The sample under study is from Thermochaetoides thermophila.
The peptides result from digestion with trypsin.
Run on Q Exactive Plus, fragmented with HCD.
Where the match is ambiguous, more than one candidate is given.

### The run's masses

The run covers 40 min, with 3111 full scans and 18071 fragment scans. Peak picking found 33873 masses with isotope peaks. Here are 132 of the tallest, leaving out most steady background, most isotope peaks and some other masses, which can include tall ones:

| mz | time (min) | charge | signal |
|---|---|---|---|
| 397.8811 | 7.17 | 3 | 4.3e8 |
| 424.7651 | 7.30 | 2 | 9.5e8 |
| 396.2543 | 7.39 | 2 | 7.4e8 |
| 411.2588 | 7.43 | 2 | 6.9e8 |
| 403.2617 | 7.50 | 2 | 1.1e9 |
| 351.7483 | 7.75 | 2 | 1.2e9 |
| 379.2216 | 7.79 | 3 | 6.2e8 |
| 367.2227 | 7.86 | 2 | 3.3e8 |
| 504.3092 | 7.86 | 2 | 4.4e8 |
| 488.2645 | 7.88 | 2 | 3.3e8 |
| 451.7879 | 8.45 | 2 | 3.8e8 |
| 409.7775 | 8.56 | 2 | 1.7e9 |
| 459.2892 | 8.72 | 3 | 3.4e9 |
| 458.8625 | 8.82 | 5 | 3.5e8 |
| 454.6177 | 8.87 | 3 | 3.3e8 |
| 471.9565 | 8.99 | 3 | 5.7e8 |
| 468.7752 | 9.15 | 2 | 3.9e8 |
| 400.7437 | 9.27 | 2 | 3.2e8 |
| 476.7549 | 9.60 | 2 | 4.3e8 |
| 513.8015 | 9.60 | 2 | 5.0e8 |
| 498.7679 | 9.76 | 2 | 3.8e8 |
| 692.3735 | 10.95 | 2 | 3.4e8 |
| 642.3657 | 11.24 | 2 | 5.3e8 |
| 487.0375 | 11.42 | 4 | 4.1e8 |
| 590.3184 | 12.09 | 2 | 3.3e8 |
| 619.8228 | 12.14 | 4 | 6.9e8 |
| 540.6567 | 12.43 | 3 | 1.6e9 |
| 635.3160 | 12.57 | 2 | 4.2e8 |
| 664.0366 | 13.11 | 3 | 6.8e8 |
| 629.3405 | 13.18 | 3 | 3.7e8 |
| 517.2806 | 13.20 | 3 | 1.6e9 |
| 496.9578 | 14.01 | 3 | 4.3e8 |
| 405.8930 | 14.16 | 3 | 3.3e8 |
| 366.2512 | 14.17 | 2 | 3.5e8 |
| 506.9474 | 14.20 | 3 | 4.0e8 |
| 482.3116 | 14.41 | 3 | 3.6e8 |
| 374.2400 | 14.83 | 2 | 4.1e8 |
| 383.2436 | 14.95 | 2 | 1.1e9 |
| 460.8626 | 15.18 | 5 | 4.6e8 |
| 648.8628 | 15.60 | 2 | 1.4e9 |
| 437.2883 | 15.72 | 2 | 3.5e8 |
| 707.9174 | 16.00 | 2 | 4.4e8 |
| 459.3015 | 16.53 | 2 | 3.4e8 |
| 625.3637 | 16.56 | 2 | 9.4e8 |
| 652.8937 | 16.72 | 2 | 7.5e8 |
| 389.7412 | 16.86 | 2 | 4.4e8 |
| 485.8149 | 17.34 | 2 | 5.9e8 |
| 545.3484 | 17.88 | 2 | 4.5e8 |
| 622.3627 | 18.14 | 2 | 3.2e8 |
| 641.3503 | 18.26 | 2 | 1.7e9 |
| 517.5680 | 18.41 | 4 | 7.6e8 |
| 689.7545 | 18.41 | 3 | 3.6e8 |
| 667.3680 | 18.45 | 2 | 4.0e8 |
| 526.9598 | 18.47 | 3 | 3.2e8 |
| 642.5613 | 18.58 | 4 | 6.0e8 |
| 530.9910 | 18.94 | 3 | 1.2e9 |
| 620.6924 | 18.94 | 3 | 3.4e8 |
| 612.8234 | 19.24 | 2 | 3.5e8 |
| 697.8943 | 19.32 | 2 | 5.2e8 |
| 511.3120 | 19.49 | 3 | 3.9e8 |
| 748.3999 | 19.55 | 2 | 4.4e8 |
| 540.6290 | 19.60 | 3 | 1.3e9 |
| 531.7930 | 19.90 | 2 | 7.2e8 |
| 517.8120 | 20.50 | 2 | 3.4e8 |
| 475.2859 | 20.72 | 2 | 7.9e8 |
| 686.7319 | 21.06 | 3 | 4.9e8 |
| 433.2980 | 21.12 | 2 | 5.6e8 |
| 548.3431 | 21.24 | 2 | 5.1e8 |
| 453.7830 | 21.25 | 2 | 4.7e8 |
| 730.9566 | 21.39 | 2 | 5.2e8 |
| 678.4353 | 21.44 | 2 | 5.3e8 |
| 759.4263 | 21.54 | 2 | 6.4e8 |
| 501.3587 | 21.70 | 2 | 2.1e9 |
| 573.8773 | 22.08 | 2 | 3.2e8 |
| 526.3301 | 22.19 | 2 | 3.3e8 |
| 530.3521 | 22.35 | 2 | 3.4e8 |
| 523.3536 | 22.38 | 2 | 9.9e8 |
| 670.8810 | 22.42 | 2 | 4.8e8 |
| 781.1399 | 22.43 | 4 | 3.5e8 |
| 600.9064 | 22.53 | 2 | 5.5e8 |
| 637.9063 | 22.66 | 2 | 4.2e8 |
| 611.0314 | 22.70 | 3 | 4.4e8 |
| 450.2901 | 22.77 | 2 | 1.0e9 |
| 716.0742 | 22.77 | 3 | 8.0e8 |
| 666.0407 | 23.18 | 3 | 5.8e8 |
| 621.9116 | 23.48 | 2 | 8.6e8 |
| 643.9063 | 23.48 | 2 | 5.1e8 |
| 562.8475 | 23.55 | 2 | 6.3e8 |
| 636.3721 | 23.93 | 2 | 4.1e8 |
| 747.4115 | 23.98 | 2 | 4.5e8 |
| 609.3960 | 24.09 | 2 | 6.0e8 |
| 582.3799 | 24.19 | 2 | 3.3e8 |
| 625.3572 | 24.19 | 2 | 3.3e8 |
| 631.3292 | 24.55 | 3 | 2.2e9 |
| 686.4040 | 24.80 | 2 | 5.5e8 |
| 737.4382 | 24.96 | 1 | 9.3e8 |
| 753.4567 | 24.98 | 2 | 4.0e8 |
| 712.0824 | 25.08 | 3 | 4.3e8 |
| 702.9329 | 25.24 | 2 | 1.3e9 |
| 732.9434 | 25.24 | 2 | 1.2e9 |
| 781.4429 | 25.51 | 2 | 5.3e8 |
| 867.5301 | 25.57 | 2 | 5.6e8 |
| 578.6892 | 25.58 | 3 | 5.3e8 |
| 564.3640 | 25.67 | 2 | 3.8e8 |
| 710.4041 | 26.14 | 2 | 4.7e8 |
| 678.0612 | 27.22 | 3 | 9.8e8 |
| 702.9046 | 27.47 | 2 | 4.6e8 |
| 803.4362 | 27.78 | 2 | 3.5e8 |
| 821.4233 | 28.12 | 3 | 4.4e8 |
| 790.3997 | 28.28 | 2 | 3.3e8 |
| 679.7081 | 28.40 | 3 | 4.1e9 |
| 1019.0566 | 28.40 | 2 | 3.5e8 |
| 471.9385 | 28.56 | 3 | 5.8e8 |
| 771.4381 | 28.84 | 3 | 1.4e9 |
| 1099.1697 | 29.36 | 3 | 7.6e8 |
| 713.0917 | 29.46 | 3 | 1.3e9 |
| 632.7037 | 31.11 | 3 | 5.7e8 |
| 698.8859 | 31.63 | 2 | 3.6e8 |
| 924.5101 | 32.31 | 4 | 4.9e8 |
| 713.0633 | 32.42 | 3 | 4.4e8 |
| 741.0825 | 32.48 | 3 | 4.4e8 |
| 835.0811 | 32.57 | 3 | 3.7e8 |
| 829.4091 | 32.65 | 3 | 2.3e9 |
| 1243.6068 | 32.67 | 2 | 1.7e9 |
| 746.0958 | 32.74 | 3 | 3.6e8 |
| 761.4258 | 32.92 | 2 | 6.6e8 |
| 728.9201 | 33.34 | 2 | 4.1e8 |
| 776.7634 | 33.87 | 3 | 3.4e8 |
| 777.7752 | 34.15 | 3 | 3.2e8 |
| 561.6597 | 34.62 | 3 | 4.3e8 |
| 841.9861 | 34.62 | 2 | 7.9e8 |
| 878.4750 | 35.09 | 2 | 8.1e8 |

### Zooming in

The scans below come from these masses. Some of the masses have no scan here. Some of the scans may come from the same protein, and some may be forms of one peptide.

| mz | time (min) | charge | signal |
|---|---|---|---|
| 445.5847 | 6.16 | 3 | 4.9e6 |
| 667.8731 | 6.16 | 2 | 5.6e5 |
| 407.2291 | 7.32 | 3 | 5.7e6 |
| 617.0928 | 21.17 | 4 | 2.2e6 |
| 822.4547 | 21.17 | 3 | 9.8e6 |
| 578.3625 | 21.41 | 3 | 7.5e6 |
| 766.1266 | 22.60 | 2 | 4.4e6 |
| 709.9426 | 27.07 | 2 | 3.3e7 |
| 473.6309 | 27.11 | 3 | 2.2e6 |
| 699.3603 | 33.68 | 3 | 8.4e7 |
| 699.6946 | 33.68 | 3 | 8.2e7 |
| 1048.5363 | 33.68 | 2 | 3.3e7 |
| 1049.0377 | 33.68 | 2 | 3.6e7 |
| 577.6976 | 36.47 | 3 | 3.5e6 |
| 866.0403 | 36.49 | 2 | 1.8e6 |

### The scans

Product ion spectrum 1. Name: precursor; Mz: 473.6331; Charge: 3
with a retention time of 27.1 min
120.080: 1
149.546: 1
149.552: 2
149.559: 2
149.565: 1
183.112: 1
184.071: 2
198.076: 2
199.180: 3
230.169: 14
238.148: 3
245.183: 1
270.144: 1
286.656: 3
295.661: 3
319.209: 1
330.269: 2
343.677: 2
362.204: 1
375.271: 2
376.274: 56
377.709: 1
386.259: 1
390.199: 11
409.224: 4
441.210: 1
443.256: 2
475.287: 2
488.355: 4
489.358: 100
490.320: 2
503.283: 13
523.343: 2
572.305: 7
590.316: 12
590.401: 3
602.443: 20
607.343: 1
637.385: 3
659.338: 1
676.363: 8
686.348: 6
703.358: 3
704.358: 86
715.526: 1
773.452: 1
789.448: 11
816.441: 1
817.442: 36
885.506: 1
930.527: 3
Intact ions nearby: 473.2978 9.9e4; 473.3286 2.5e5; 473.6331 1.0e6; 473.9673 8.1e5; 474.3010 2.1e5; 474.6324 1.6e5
Ranked matches:
- [TMT6plex]-C[Carbamidomethyl]LSNLIIK[TMT6plex] 90%
Source protein: MICOS complex subunit MIC10 (CTHT_0022940, G0S4I4, Chaetomium thermophilum)
Peaks accounted for: 376.274 (y1); 489.358 (y2); 245.183 (y2^2+); 602.443 (y3); 715.526 (y4); 390.199 (b1); 503.283 (b2); 590.316 (b3); 704.358 (b4); 817.442 (b5); 930.527 (b6); 572.305 (b3-18); 686.348 (b4-18); 362.204 (a1); 475.287 (a2); 676.363 (a4); 789.448 (a5); 230.169 (tag ion)

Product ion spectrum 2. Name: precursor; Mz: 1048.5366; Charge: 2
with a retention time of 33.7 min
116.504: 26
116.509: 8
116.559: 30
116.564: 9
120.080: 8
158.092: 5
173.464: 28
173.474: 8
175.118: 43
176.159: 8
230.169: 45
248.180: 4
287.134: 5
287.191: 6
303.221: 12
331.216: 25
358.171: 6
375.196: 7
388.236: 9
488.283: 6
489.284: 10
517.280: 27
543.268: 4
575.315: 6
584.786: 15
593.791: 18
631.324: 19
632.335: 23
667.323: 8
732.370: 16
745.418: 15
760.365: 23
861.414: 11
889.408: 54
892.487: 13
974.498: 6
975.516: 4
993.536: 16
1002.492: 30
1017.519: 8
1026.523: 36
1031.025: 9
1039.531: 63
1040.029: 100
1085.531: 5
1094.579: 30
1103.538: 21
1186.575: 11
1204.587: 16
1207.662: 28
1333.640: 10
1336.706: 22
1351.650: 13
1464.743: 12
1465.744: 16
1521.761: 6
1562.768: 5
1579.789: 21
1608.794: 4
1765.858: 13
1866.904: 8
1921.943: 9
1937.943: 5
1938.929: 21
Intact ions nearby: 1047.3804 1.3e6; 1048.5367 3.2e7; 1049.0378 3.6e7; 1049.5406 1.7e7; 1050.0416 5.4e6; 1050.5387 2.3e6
Ranked matches:
- [TMT6plex]-TGENEELTTFLGSLAER 99%
Source protein: Ankyrin-repeat containing protein (CTHT_0027760, G0S782, Chaetomium thermophilum)
Peaks accounted for: 175.118 (y1); 375.196 (y3); 488.283 (y4); 575.315 (y5); 632.335 (y6); 745.418 (y7); 892.487 (y8); 993.536 (y9); 1094.579 (y10); 1207.662 (y11); 1336.706 (y12); 1465.744 (y13); 1579.789 (y14); 1765.858 (y16); 331.216 (b1); 388.236 (b2); 517.280 (b3); 631.324 (b4); 760.365 (b5); 889.408 (b6); 1002.492 (b7); 1103.538 (b8); 1204.587 (b9); 1351.650 (b10); 1464.743 (b11); 1521.761 (b12); 1608.794 (b13); 1921.943 (b16); 158.092 (y1-17); 287.134 (y2-17); 358.171 (y3-17); 975.516 (y9-18); 1562.768 (y14-17); 1085.531 (b8-18); 1186.575 (b9-18); 1333.640 (b10-18); 303.221 (a1); 489.284 (a3); 732.370 (a5); 861.414 (a6); 974.498 (a7); 1039.531 (parent-18^2+); 1040.029 (parent-17^2+); 120.080 (F immonium); 230.169 (tag ion)

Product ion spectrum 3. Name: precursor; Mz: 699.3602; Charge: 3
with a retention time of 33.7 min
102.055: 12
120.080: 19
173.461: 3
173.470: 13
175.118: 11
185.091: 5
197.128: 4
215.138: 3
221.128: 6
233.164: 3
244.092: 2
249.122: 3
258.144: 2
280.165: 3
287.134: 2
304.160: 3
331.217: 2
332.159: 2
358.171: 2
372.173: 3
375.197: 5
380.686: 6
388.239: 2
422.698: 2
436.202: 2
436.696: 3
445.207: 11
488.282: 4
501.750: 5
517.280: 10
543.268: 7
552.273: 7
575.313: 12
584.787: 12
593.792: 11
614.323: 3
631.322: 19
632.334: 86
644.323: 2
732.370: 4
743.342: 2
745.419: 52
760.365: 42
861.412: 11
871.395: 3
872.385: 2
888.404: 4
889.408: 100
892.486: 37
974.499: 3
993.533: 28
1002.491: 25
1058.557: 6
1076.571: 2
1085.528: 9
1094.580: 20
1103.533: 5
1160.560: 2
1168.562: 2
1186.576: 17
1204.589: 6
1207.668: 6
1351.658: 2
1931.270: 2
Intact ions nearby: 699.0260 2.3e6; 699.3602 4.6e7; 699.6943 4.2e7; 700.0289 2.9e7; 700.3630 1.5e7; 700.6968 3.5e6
The same neutral mass as scan 2, at another charge and at about the same time. The peaks in common include scan 2's y4, y5, y6, y7, y8, y9, y10 and y11.
Ranked matches:
- [TMT6plex]-TGENEELTTFLGSLAER 99%
Source protein: Ankyrin-repeat containing protein (CTHT_0027760, G0S782, Chaetomium thermophilum)
Peaks accounted for: 175.118 (y1); 304.160 (y2); 375.197 (y3); 488.282 (y4); 575.313 (y5); 632.334 (y6); 745.419 (y7); 892.486 (y8); 993.533 (y9); 1094.580 (y10); 1207.668 (y11); 331.217 (b1); 388.239 (b2); 517.280 (b3); 631.322 (b4); 760.365 (b5); 889.408 (b6); 1002.491 (b7); 1103.533 (b8); 1204.589 (b9); 1351.658 (b10); 287.134 (y2-17); 358.171 (y3-17); 614.323 (y6-18); 1076.571 (y10-18); 743.342 (b5-17); 871.395 (b6-18); 872.385 (b6-17); 1085.528 (b8-18); 1186.576 (b9-18); 732.370 (a5); 861.412 (a6); 974.499 (a7); 197.128 (internal-LT-18); 215.138 (internal-LT); 221.128 (internal-TF-28); 244.092 (internal-EN); 249.122 (internal-TF); 258.144 (internal-LGS); 372.173 (internal-EEL); 102.055 (E immonium); 120.080 (F immonium)

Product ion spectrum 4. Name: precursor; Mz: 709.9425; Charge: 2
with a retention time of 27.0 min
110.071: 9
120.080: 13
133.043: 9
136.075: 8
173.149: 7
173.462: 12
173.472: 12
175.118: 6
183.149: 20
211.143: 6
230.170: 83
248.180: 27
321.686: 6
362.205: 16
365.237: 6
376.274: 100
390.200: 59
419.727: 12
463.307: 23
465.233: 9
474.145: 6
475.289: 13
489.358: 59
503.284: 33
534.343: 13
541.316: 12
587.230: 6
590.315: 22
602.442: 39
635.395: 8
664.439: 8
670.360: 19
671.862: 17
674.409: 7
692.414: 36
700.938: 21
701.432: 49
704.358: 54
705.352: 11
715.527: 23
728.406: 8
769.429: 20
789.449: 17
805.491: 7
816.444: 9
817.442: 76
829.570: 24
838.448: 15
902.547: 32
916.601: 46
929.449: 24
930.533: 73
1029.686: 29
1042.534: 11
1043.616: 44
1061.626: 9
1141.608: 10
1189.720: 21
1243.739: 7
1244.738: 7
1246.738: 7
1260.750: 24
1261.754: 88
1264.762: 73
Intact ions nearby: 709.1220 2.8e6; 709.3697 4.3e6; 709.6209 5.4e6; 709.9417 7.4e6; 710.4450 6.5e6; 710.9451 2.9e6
The same neutral mass as scan 1, at another charge and at about the same time. The peaks in common include that scan's b3, b4, b5, b6, y1, y2, y3 and y4.
Ranked matches:
- [TMT6plex]-C[Carbamidomethyl]LSNLIIK[TMT6plex] 99%
Source protein: MICOS complex subunit MIC10 (CTHT_0022940, G0S4I4, Chaetomium thermophilum)
Peaks accounted for: 376.274 (y1); 489.358 (y2); 602.442 (y3); 715.527 (y4); 829.570 (y5); 916.601 (y6); 1029.686 (y7); 390.200 (b1); 503.284 (b2); 590.315 (b3); 704.358 (b4); 817.442 (b5); 930.533 (b6); 1043.616 (b7); 362.205 (a1); 475.289 (a2); 789.449 (a5); 700.938 (parent-18^2+); 701.432 (parent-17^2+); 133.043 (C(cam) immonium); 230.170 (tag ion)

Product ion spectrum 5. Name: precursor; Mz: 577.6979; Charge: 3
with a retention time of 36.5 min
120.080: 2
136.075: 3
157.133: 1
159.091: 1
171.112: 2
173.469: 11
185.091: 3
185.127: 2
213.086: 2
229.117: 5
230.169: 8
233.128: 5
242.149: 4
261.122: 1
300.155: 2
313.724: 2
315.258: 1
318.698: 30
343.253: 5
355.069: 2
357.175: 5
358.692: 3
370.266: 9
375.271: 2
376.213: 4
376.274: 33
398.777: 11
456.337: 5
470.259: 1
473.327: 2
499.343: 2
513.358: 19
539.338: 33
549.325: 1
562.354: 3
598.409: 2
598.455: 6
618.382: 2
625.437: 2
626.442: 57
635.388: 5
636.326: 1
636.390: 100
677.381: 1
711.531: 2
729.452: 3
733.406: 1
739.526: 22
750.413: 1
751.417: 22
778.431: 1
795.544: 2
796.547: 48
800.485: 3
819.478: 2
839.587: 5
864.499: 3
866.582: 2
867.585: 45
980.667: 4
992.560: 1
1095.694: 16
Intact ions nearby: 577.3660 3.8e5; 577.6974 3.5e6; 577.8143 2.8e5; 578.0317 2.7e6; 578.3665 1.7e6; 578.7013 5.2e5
Ranked matches:
- [TMT6plex]-LLGILGALDPYK[TMT6plex] 99%
Source protein: Serine/threonine-protein kinase TOR (CTHT_0046380, G0S9M0, Chaetomium thermophilum)
Peaks accounted for: 376.274 (y1); 539.338 (y2); 636.390 (y3); 318.698 (y3^2+); 751.417 (y4); 376.213 (y4^2+); 864.499 (y5); 992.560 (y7); 343.253 (b1); 456.337 (b2); 513.358 (b3); 626.442 (b4); 739.526 (b5); 796.547 (b6); 867.585 (b7); 980.667 (b8); 1095.694 (b9); 618.382 (y3-18); 733.406 (y4-18); 315.258 (a1); 711.531 (a5); 839.587 (a7); 157.133 (internal-AL-28); 171.112 (internal-LG); 185.091 (internal-DP-28); 185.127 (internal-AL); 213.086 (internal-DP); 229.117 (internal-LD); 233.128 (internal-PY-28); 242.149 (internal-LGA); 261.122 (internal-PY); 300.155 (internal-ALD); 357.175 (internal-GALD); 136.075 (Y immonium); 230.169 (tag ion)

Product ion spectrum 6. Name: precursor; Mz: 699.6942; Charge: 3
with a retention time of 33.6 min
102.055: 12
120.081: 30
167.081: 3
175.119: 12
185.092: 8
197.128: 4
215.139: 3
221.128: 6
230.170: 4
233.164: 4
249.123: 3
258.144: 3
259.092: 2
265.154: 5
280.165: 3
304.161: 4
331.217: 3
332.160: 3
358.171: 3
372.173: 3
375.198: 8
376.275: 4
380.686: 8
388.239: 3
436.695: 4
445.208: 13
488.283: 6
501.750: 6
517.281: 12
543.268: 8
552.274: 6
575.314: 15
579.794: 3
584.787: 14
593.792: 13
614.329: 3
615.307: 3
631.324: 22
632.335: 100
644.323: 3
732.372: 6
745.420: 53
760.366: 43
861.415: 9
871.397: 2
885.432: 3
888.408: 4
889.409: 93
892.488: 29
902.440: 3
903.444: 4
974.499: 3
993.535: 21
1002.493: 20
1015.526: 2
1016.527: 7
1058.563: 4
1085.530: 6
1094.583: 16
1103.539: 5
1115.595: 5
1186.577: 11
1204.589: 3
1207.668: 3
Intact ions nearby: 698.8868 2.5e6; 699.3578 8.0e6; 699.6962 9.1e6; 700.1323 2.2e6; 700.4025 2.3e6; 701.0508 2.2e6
Ranked matches:
- [TMT6plex]-TGENEELTTFLGSLAER at M+1 99%
Source protein: Ankyrin-repeat containing protein (CTHT_0027760, G0S782, Chaetomium thermophilum)
Peaks accounted for: 175.119 (y1); 304.161 (y2); 375.198 (y3); 488.283 (y4); 575.314 (y5); 632.335 (y6); 745.420 (y7); 892.488 (y8); 993.535 (y9); 1094.583 (y10); 1207.668 (y11); 331.217 (b1); 388.239 (b2); 517.281 (b3); 631.324 (b4); 760.366 (b5); 889.409 (b6); 1002.493 (b7); 1103.539 (b8); 1204.589 (b9); 358.171 (y3-17); 614.329 (y6-18); 615.307 (y6-17); 871.397 (b6-18); 1085.530 (b8-18); 1186.577 (b9-18); 732.372 (a5); 861.415 (a6); 974.499 (a7); 197.128 (internal-LT-18); 215.139 (internal-LT); 221.128 (internal-TF-28); 249.123 (internal-TF); 258.144 (internal-LGS); 259.092 (internal-EE); 372.173 (internal-EEL); 102.055 (E immonium); 120.081 (F immonium); 230.170 (tag ion)

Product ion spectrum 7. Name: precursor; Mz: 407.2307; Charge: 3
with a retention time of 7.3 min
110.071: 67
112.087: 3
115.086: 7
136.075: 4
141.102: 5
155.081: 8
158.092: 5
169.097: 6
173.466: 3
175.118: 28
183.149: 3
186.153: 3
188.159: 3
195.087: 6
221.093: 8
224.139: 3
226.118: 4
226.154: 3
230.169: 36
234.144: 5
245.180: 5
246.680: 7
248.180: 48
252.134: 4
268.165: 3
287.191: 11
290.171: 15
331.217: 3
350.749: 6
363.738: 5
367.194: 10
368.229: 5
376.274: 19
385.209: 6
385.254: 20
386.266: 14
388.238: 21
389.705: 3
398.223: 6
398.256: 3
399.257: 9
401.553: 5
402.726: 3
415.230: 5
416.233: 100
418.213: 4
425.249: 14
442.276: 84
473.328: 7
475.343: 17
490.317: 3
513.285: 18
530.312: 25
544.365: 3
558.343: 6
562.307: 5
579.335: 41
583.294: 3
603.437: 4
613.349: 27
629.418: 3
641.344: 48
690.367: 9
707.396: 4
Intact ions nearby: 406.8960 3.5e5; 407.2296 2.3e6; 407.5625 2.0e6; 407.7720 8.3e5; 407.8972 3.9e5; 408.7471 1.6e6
Ranked matches:
- [TMT6plex]-GEPQHGPLR 99%
Source protein: Serine/threonine-protein kinase TOR (CTHT_0046380, G0S9M0, Chaetomium thermophilum)
Peaks accounted for: 175.118 (y1); 385.254 (y3); 442.276 (y4); 579.335 (y5); 290.171 (y5^2+); 707.396 (y6); 402.726 (y7^2+); 287.191 (b1); 416.233 (b2); 513.285 (b3); 641.344 (b4); 389.705 (b5^2+); 418.213 (b6^2+); 158.092 (y1-17); 368.229 (y3-17); 425.249 (y4-17); 562.307 (y5-17); 690.367 (y6-17); 398.223 (b2-18); 388.238 (a2); 613.349 (a4); 401.553 (parent-17^3+); 155.081 (internal-GP); 195.087 (internal-HG); 226.118 (internal-PQ); 268.165 (internal-GPL); 110.071 (H immonium); 112.087 (R-17 immonium); 230.169 (tag ion)

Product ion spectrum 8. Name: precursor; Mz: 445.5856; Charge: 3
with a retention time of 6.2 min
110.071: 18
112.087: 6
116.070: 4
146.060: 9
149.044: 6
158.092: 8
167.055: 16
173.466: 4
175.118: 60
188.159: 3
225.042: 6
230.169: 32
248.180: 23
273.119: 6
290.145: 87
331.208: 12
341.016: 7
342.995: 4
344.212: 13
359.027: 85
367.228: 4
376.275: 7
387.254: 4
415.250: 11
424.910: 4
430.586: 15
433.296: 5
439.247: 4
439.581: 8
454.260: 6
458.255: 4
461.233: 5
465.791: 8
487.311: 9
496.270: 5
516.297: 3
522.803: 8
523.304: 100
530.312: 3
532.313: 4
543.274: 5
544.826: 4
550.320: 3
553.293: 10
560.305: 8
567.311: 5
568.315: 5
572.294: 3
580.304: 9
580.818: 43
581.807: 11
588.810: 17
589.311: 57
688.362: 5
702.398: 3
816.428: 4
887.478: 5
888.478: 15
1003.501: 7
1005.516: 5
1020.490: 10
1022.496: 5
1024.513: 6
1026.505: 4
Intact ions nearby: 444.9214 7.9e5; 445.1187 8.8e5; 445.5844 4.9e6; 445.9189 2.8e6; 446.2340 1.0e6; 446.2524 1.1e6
Ranked matches:
- [TMT6plex]-NATGK[TMT6plex]DDR 85%
Source protein: C2H2-type domain-containing protein (CTHT_0025270, G0S5X5, Chaetomium thermophilum)
Peaks accounted for: 175.118 (y1); 290.145 (y2); 496.270 (y7^2+); 344.212 (b1); 415.250 (b2); 516.297 (b3); 465.791 (b5^2+); 523.304 (b6^2+); 580.818 (b7^2+); 158.092 (y1-17); 273.119 (y2-17); 387.254 (a2); 439.581 (parent-18^3+); 530.312 (internal-GK[TMT6plex]D); 112.087 (R-17 immonium); 230.169 (tag ion)

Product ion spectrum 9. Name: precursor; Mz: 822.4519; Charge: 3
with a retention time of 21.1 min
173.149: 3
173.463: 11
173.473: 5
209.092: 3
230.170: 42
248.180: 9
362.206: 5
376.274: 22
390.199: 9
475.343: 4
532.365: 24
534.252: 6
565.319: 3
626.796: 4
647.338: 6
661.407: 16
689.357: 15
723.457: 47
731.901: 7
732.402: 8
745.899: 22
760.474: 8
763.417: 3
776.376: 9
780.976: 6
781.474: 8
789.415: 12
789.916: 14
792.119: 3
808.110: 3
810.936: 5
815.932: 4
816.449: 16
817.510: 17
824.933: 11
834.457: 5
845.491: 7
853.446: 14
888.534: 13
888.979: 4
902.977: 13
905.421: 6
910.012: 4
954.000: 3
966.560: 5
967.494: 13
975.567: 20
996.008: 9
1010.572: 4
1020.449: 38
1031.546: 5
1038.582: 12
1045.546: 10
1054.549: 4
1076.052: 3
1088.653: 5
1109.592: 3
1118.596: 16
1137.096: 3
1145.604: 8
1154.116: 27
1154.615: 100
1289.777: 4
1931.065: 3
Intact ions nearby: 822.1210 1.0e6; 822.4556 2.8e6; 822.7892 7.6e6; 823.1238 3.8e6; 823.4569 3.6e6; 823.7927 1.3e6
Ranked matches:
- [TMT6plex]-C[Carbamidomethyl]GSLEEDK[TMT6plex]LSAGVEGVK[TMT6plex] 99%
Source protein: Ankyrin-repeat containing protein (CTHT_0027760, G0S782, Chaetomium thermophilum)
Peaks accounted for: 376.274 (y1); 475.343 (y2); 532.365 (y3); 661.407 (y4); 760.474 (y5); 888.534 (y7); 975.567 (y8); 1088.653 (y9); 723.457 (y10^2+); 780.976 (y11^2+); 845.491 (y12^2+); 910.012 (y13^2+); 966.560 (y14^2+); 1038.582 (y16^2+); 390.199 (b1); 534.252 (b3); 647.338 (b4); 776.376 (b5); 905.421 (b6); 1020.449 (b7); 689.357 (b8^2+); 745.899 (b9^2+); 789.415 (b10^2+); 824.933 (b11^2+); 853.446 (b12^2+); 902.977 (b13^2+); 967.494 (b14^2+); 996.008 (b15^2+); 1045.546 (b16^2+); 815.932 (b11-18^2+); 362.206 (a1); 816.449 (parent-18^3+); 230.170 (tag ion); 781.474 (y11^2+ 13C); 789.916 (b10^2+ 13C)

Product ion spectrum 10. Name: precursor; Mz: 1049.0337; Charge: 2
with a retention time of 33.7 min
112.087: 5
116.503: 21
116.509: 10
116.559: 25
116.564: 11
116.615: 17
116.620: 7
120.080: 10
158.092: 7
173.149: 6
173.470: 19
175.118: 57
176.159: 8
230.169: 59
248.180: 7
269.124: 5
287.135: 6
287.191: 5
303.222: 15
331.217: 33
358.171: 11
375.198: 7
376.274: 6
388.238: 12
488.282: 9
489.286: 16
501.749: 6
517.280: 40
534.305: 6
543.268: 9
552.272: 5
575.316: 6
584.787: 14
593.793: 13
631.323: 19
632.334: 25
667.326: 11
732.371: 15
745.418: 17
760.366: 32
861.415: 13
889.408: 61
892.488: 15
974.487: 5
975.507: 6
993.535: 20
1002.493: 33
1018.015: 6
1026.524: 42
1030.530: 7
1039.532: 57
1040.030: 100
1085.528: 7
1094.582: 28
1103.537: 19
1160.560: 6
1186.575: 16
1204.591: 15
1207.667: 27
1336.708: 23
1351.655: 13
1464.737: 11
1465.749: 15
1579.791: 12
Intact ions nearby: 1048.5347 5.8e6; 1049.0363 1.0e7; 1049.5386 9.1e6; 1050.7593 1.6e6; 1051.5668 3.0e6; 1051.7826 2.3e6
Ranked matches:
- [TMT6plex]-TGENEELTTFLGSLAER at M+1 99%
Source protein: Ankyrin-repeat containing protein (CTHT_0027760, G0S782, Chaetomium thermophilum)
Peaks accounted for: 175.118 (y1); 375.198 (y3); 488.282 (y4); 575.316 (y5); 632.334 (y6); 745.418 (y7); 892.488 (y8); 993.535 (y9); 1094.582 (y10); 1207.667 (y11); 1336.708 (y12); 1465.749 (y13); 1579.791 (y14); 331.217 (b1); 388.238 (b2); 517.280 (b3); 631.323 (b4); 760.366 (b5); 889.408 (b6); 1002.493 (b7); 1103.537 (b8); 1204.591 (b9); 1351.655 (b10); 1464.737 (b11); 158.092 (y1-17); 287.135 (y2-17); 358.171 (y3-17); 1085.528 (b8-18); 1186.575 (b9-18); 303.222 (a1); 489.286 (a3); 732.371 (a5); 861.415 (a6); 1039.532 (parent-18^2+); 1040.030 (parent-17^2+); 112.087 (R-17 immonium); 120.080 (F immonium); 230.169 (tag ion)

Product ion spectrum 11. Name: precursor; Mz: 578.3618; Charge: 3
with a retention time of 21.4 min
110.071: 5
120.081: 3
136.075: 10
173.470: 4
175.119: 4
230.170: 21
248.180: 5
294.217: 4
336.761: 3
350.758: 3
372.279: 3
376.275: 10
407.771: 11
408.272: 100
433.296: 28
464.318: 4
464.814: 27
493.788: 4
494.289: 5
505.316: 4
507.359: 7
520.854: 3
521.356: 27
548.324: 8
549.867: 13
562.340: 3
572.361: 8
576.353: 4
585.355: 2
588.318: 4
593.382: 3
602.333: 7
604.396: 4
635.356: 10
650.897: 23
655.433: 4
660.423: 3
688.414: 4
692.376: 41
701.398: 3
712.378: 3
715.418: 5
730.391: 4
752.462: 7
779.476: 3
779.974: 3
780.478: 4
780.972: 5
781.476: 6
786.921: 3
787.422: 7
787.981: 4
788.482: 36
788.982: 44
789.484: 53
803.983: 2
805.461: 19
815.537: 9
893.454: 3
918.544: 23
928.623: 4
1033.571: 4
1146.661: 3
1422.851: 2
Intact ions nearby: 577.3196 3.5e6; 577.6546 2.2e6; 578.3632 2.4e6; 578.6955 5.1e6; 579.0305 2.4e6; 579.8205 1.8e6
Ranked matches:
- [TMT6plex]-K[TMT6plex]LDILGSDGK[TMT6plex] 99%
Source protein: Serine/threonine-protein kinase TOR (CTHT_0046380, G0S9M0, Chaetomium thermophilum)
Peaks accounted for: 376.275 (y1); 433.296 (y2); 548.324 (y3); 635.356 (y4); 692.376 (y5); 805.461 (y6); 918.544 (y7); 1033.571 (y8); 1146.661 (y9); 294.217 (b1^2+); 350.758 (b2^2+); 815.537 (b3); 408.272 (b3^2+); 928.623 (b4); 464.814 (b4^2+); 521.356 (b5^2+); 549.867 (b6^2+); 593.382 (b7^2+); 650.897 (b8^2+); 572.361 (parent-18^3+); 230.170 (tag ion)

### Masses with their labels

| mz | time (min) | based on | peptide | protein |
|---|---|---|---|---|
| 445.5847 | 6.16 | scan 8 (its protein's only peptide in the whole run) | [TMT6plex]-NATGK[TMT6plex]DDR | C2H2-type domain-containing protein (G0S5X5) (rests on one peptide) |
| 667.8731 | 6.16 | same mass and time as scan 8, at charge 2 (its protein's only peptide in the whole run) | [TMT6plex]-NATGK[TMT6plex]DDR | C2H2-type domain-containing protein (G0S5X5) (rests on one peptide) |
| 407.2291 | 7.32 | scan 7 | [TMT6plex]-GEPQHGPLR | Serine/threonine-protein kinase TOR (G0S9M0) |
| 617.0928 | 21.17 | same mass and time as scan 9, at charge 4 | [TMT6plex]-C[Carbamidomethyl]GSLEEDK[TMT6plex]LSAGVEGVK[TMT6plex] | Ankyrin-repeat containing protein (G0S782) |
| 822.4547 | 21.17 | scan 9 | [TMT6plex]-C[Carbamidomethyl]GSLEEDK[TMT6plex]LSAGVEGVK[TMT6plex] | Ankyrin-repeat containing protein (G0S782) |
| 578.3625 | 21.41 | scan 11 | [TMT6plex]-K[TMT6plex]LDILGSDGK[TMT6plex] | Serine/threonine-protein kinase TOR (G0S9M0) |
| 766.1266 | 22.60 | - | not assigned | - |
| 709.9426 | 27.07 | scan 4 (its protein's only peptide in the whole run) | [TMT6plex]-C[Carbamidomethyl]LSNLIIK[TMT6plex] | MICOS complex subunit MIC10 (G0S4I4) (rests on one peptide) |
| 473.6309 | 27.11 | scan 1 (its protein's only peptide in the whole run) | [TMT6plex]-C[Carbamidomethyl]LSNLIIK[TMT6plex] | MICOS complex subunit MIC10 (G0S4I4) (rests on one peptide) |
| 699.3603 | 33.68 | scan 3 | [TMT6plex]-TGENEELTTFLGSLAER | Ankyrin-repeat containing protein (G0S782) |
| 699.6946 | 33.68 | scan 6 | [TMT6plex]-TGENEELTTFLGSLAER at M+1 | Ankyrin-repeat containing protein (G0S782) |
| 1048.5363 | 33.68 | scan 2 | [TMT6plex]-TGENEELTTFLGSLAER | Ankyrin-repeat containing protein (G0S782) |
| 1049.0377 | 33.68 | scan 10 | [TMT6plex]-TGENEELTTFLGSLAER at M+1 | Ankyrin-repeat containing protein (G0S782) |
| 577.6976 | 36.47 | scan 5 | [TMT6plex]-LLGILGALDPYK[TMT6plex] | Serine/threonine-protein kinase TOR (G0S9M0) |
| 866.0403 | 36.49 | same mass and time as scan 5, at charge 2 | [TMT6plex]-LLGILGALDPYK[TMT6plex] | Serine/threonine-protein kinase TOR (G0S9M0) |

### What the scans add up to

- Scans 2, 3, 6, 9 and 10: 2 peptides of Ankyrin-repeat containing protein (CTHT_0027760, G0S782, Chaetomium thermophilum). These scans cover residues 19-35 and 171-187 of its 205 residues.
- Scans 5, 7 and 11: 3 peptides of Serine/threonine-protein kinase TOR (CTHT_0046380, G0S9M0, Chaetomium thermophilum). These scans cover residues 759-767, 773-784 and 2037-2046 of its 2440 residues.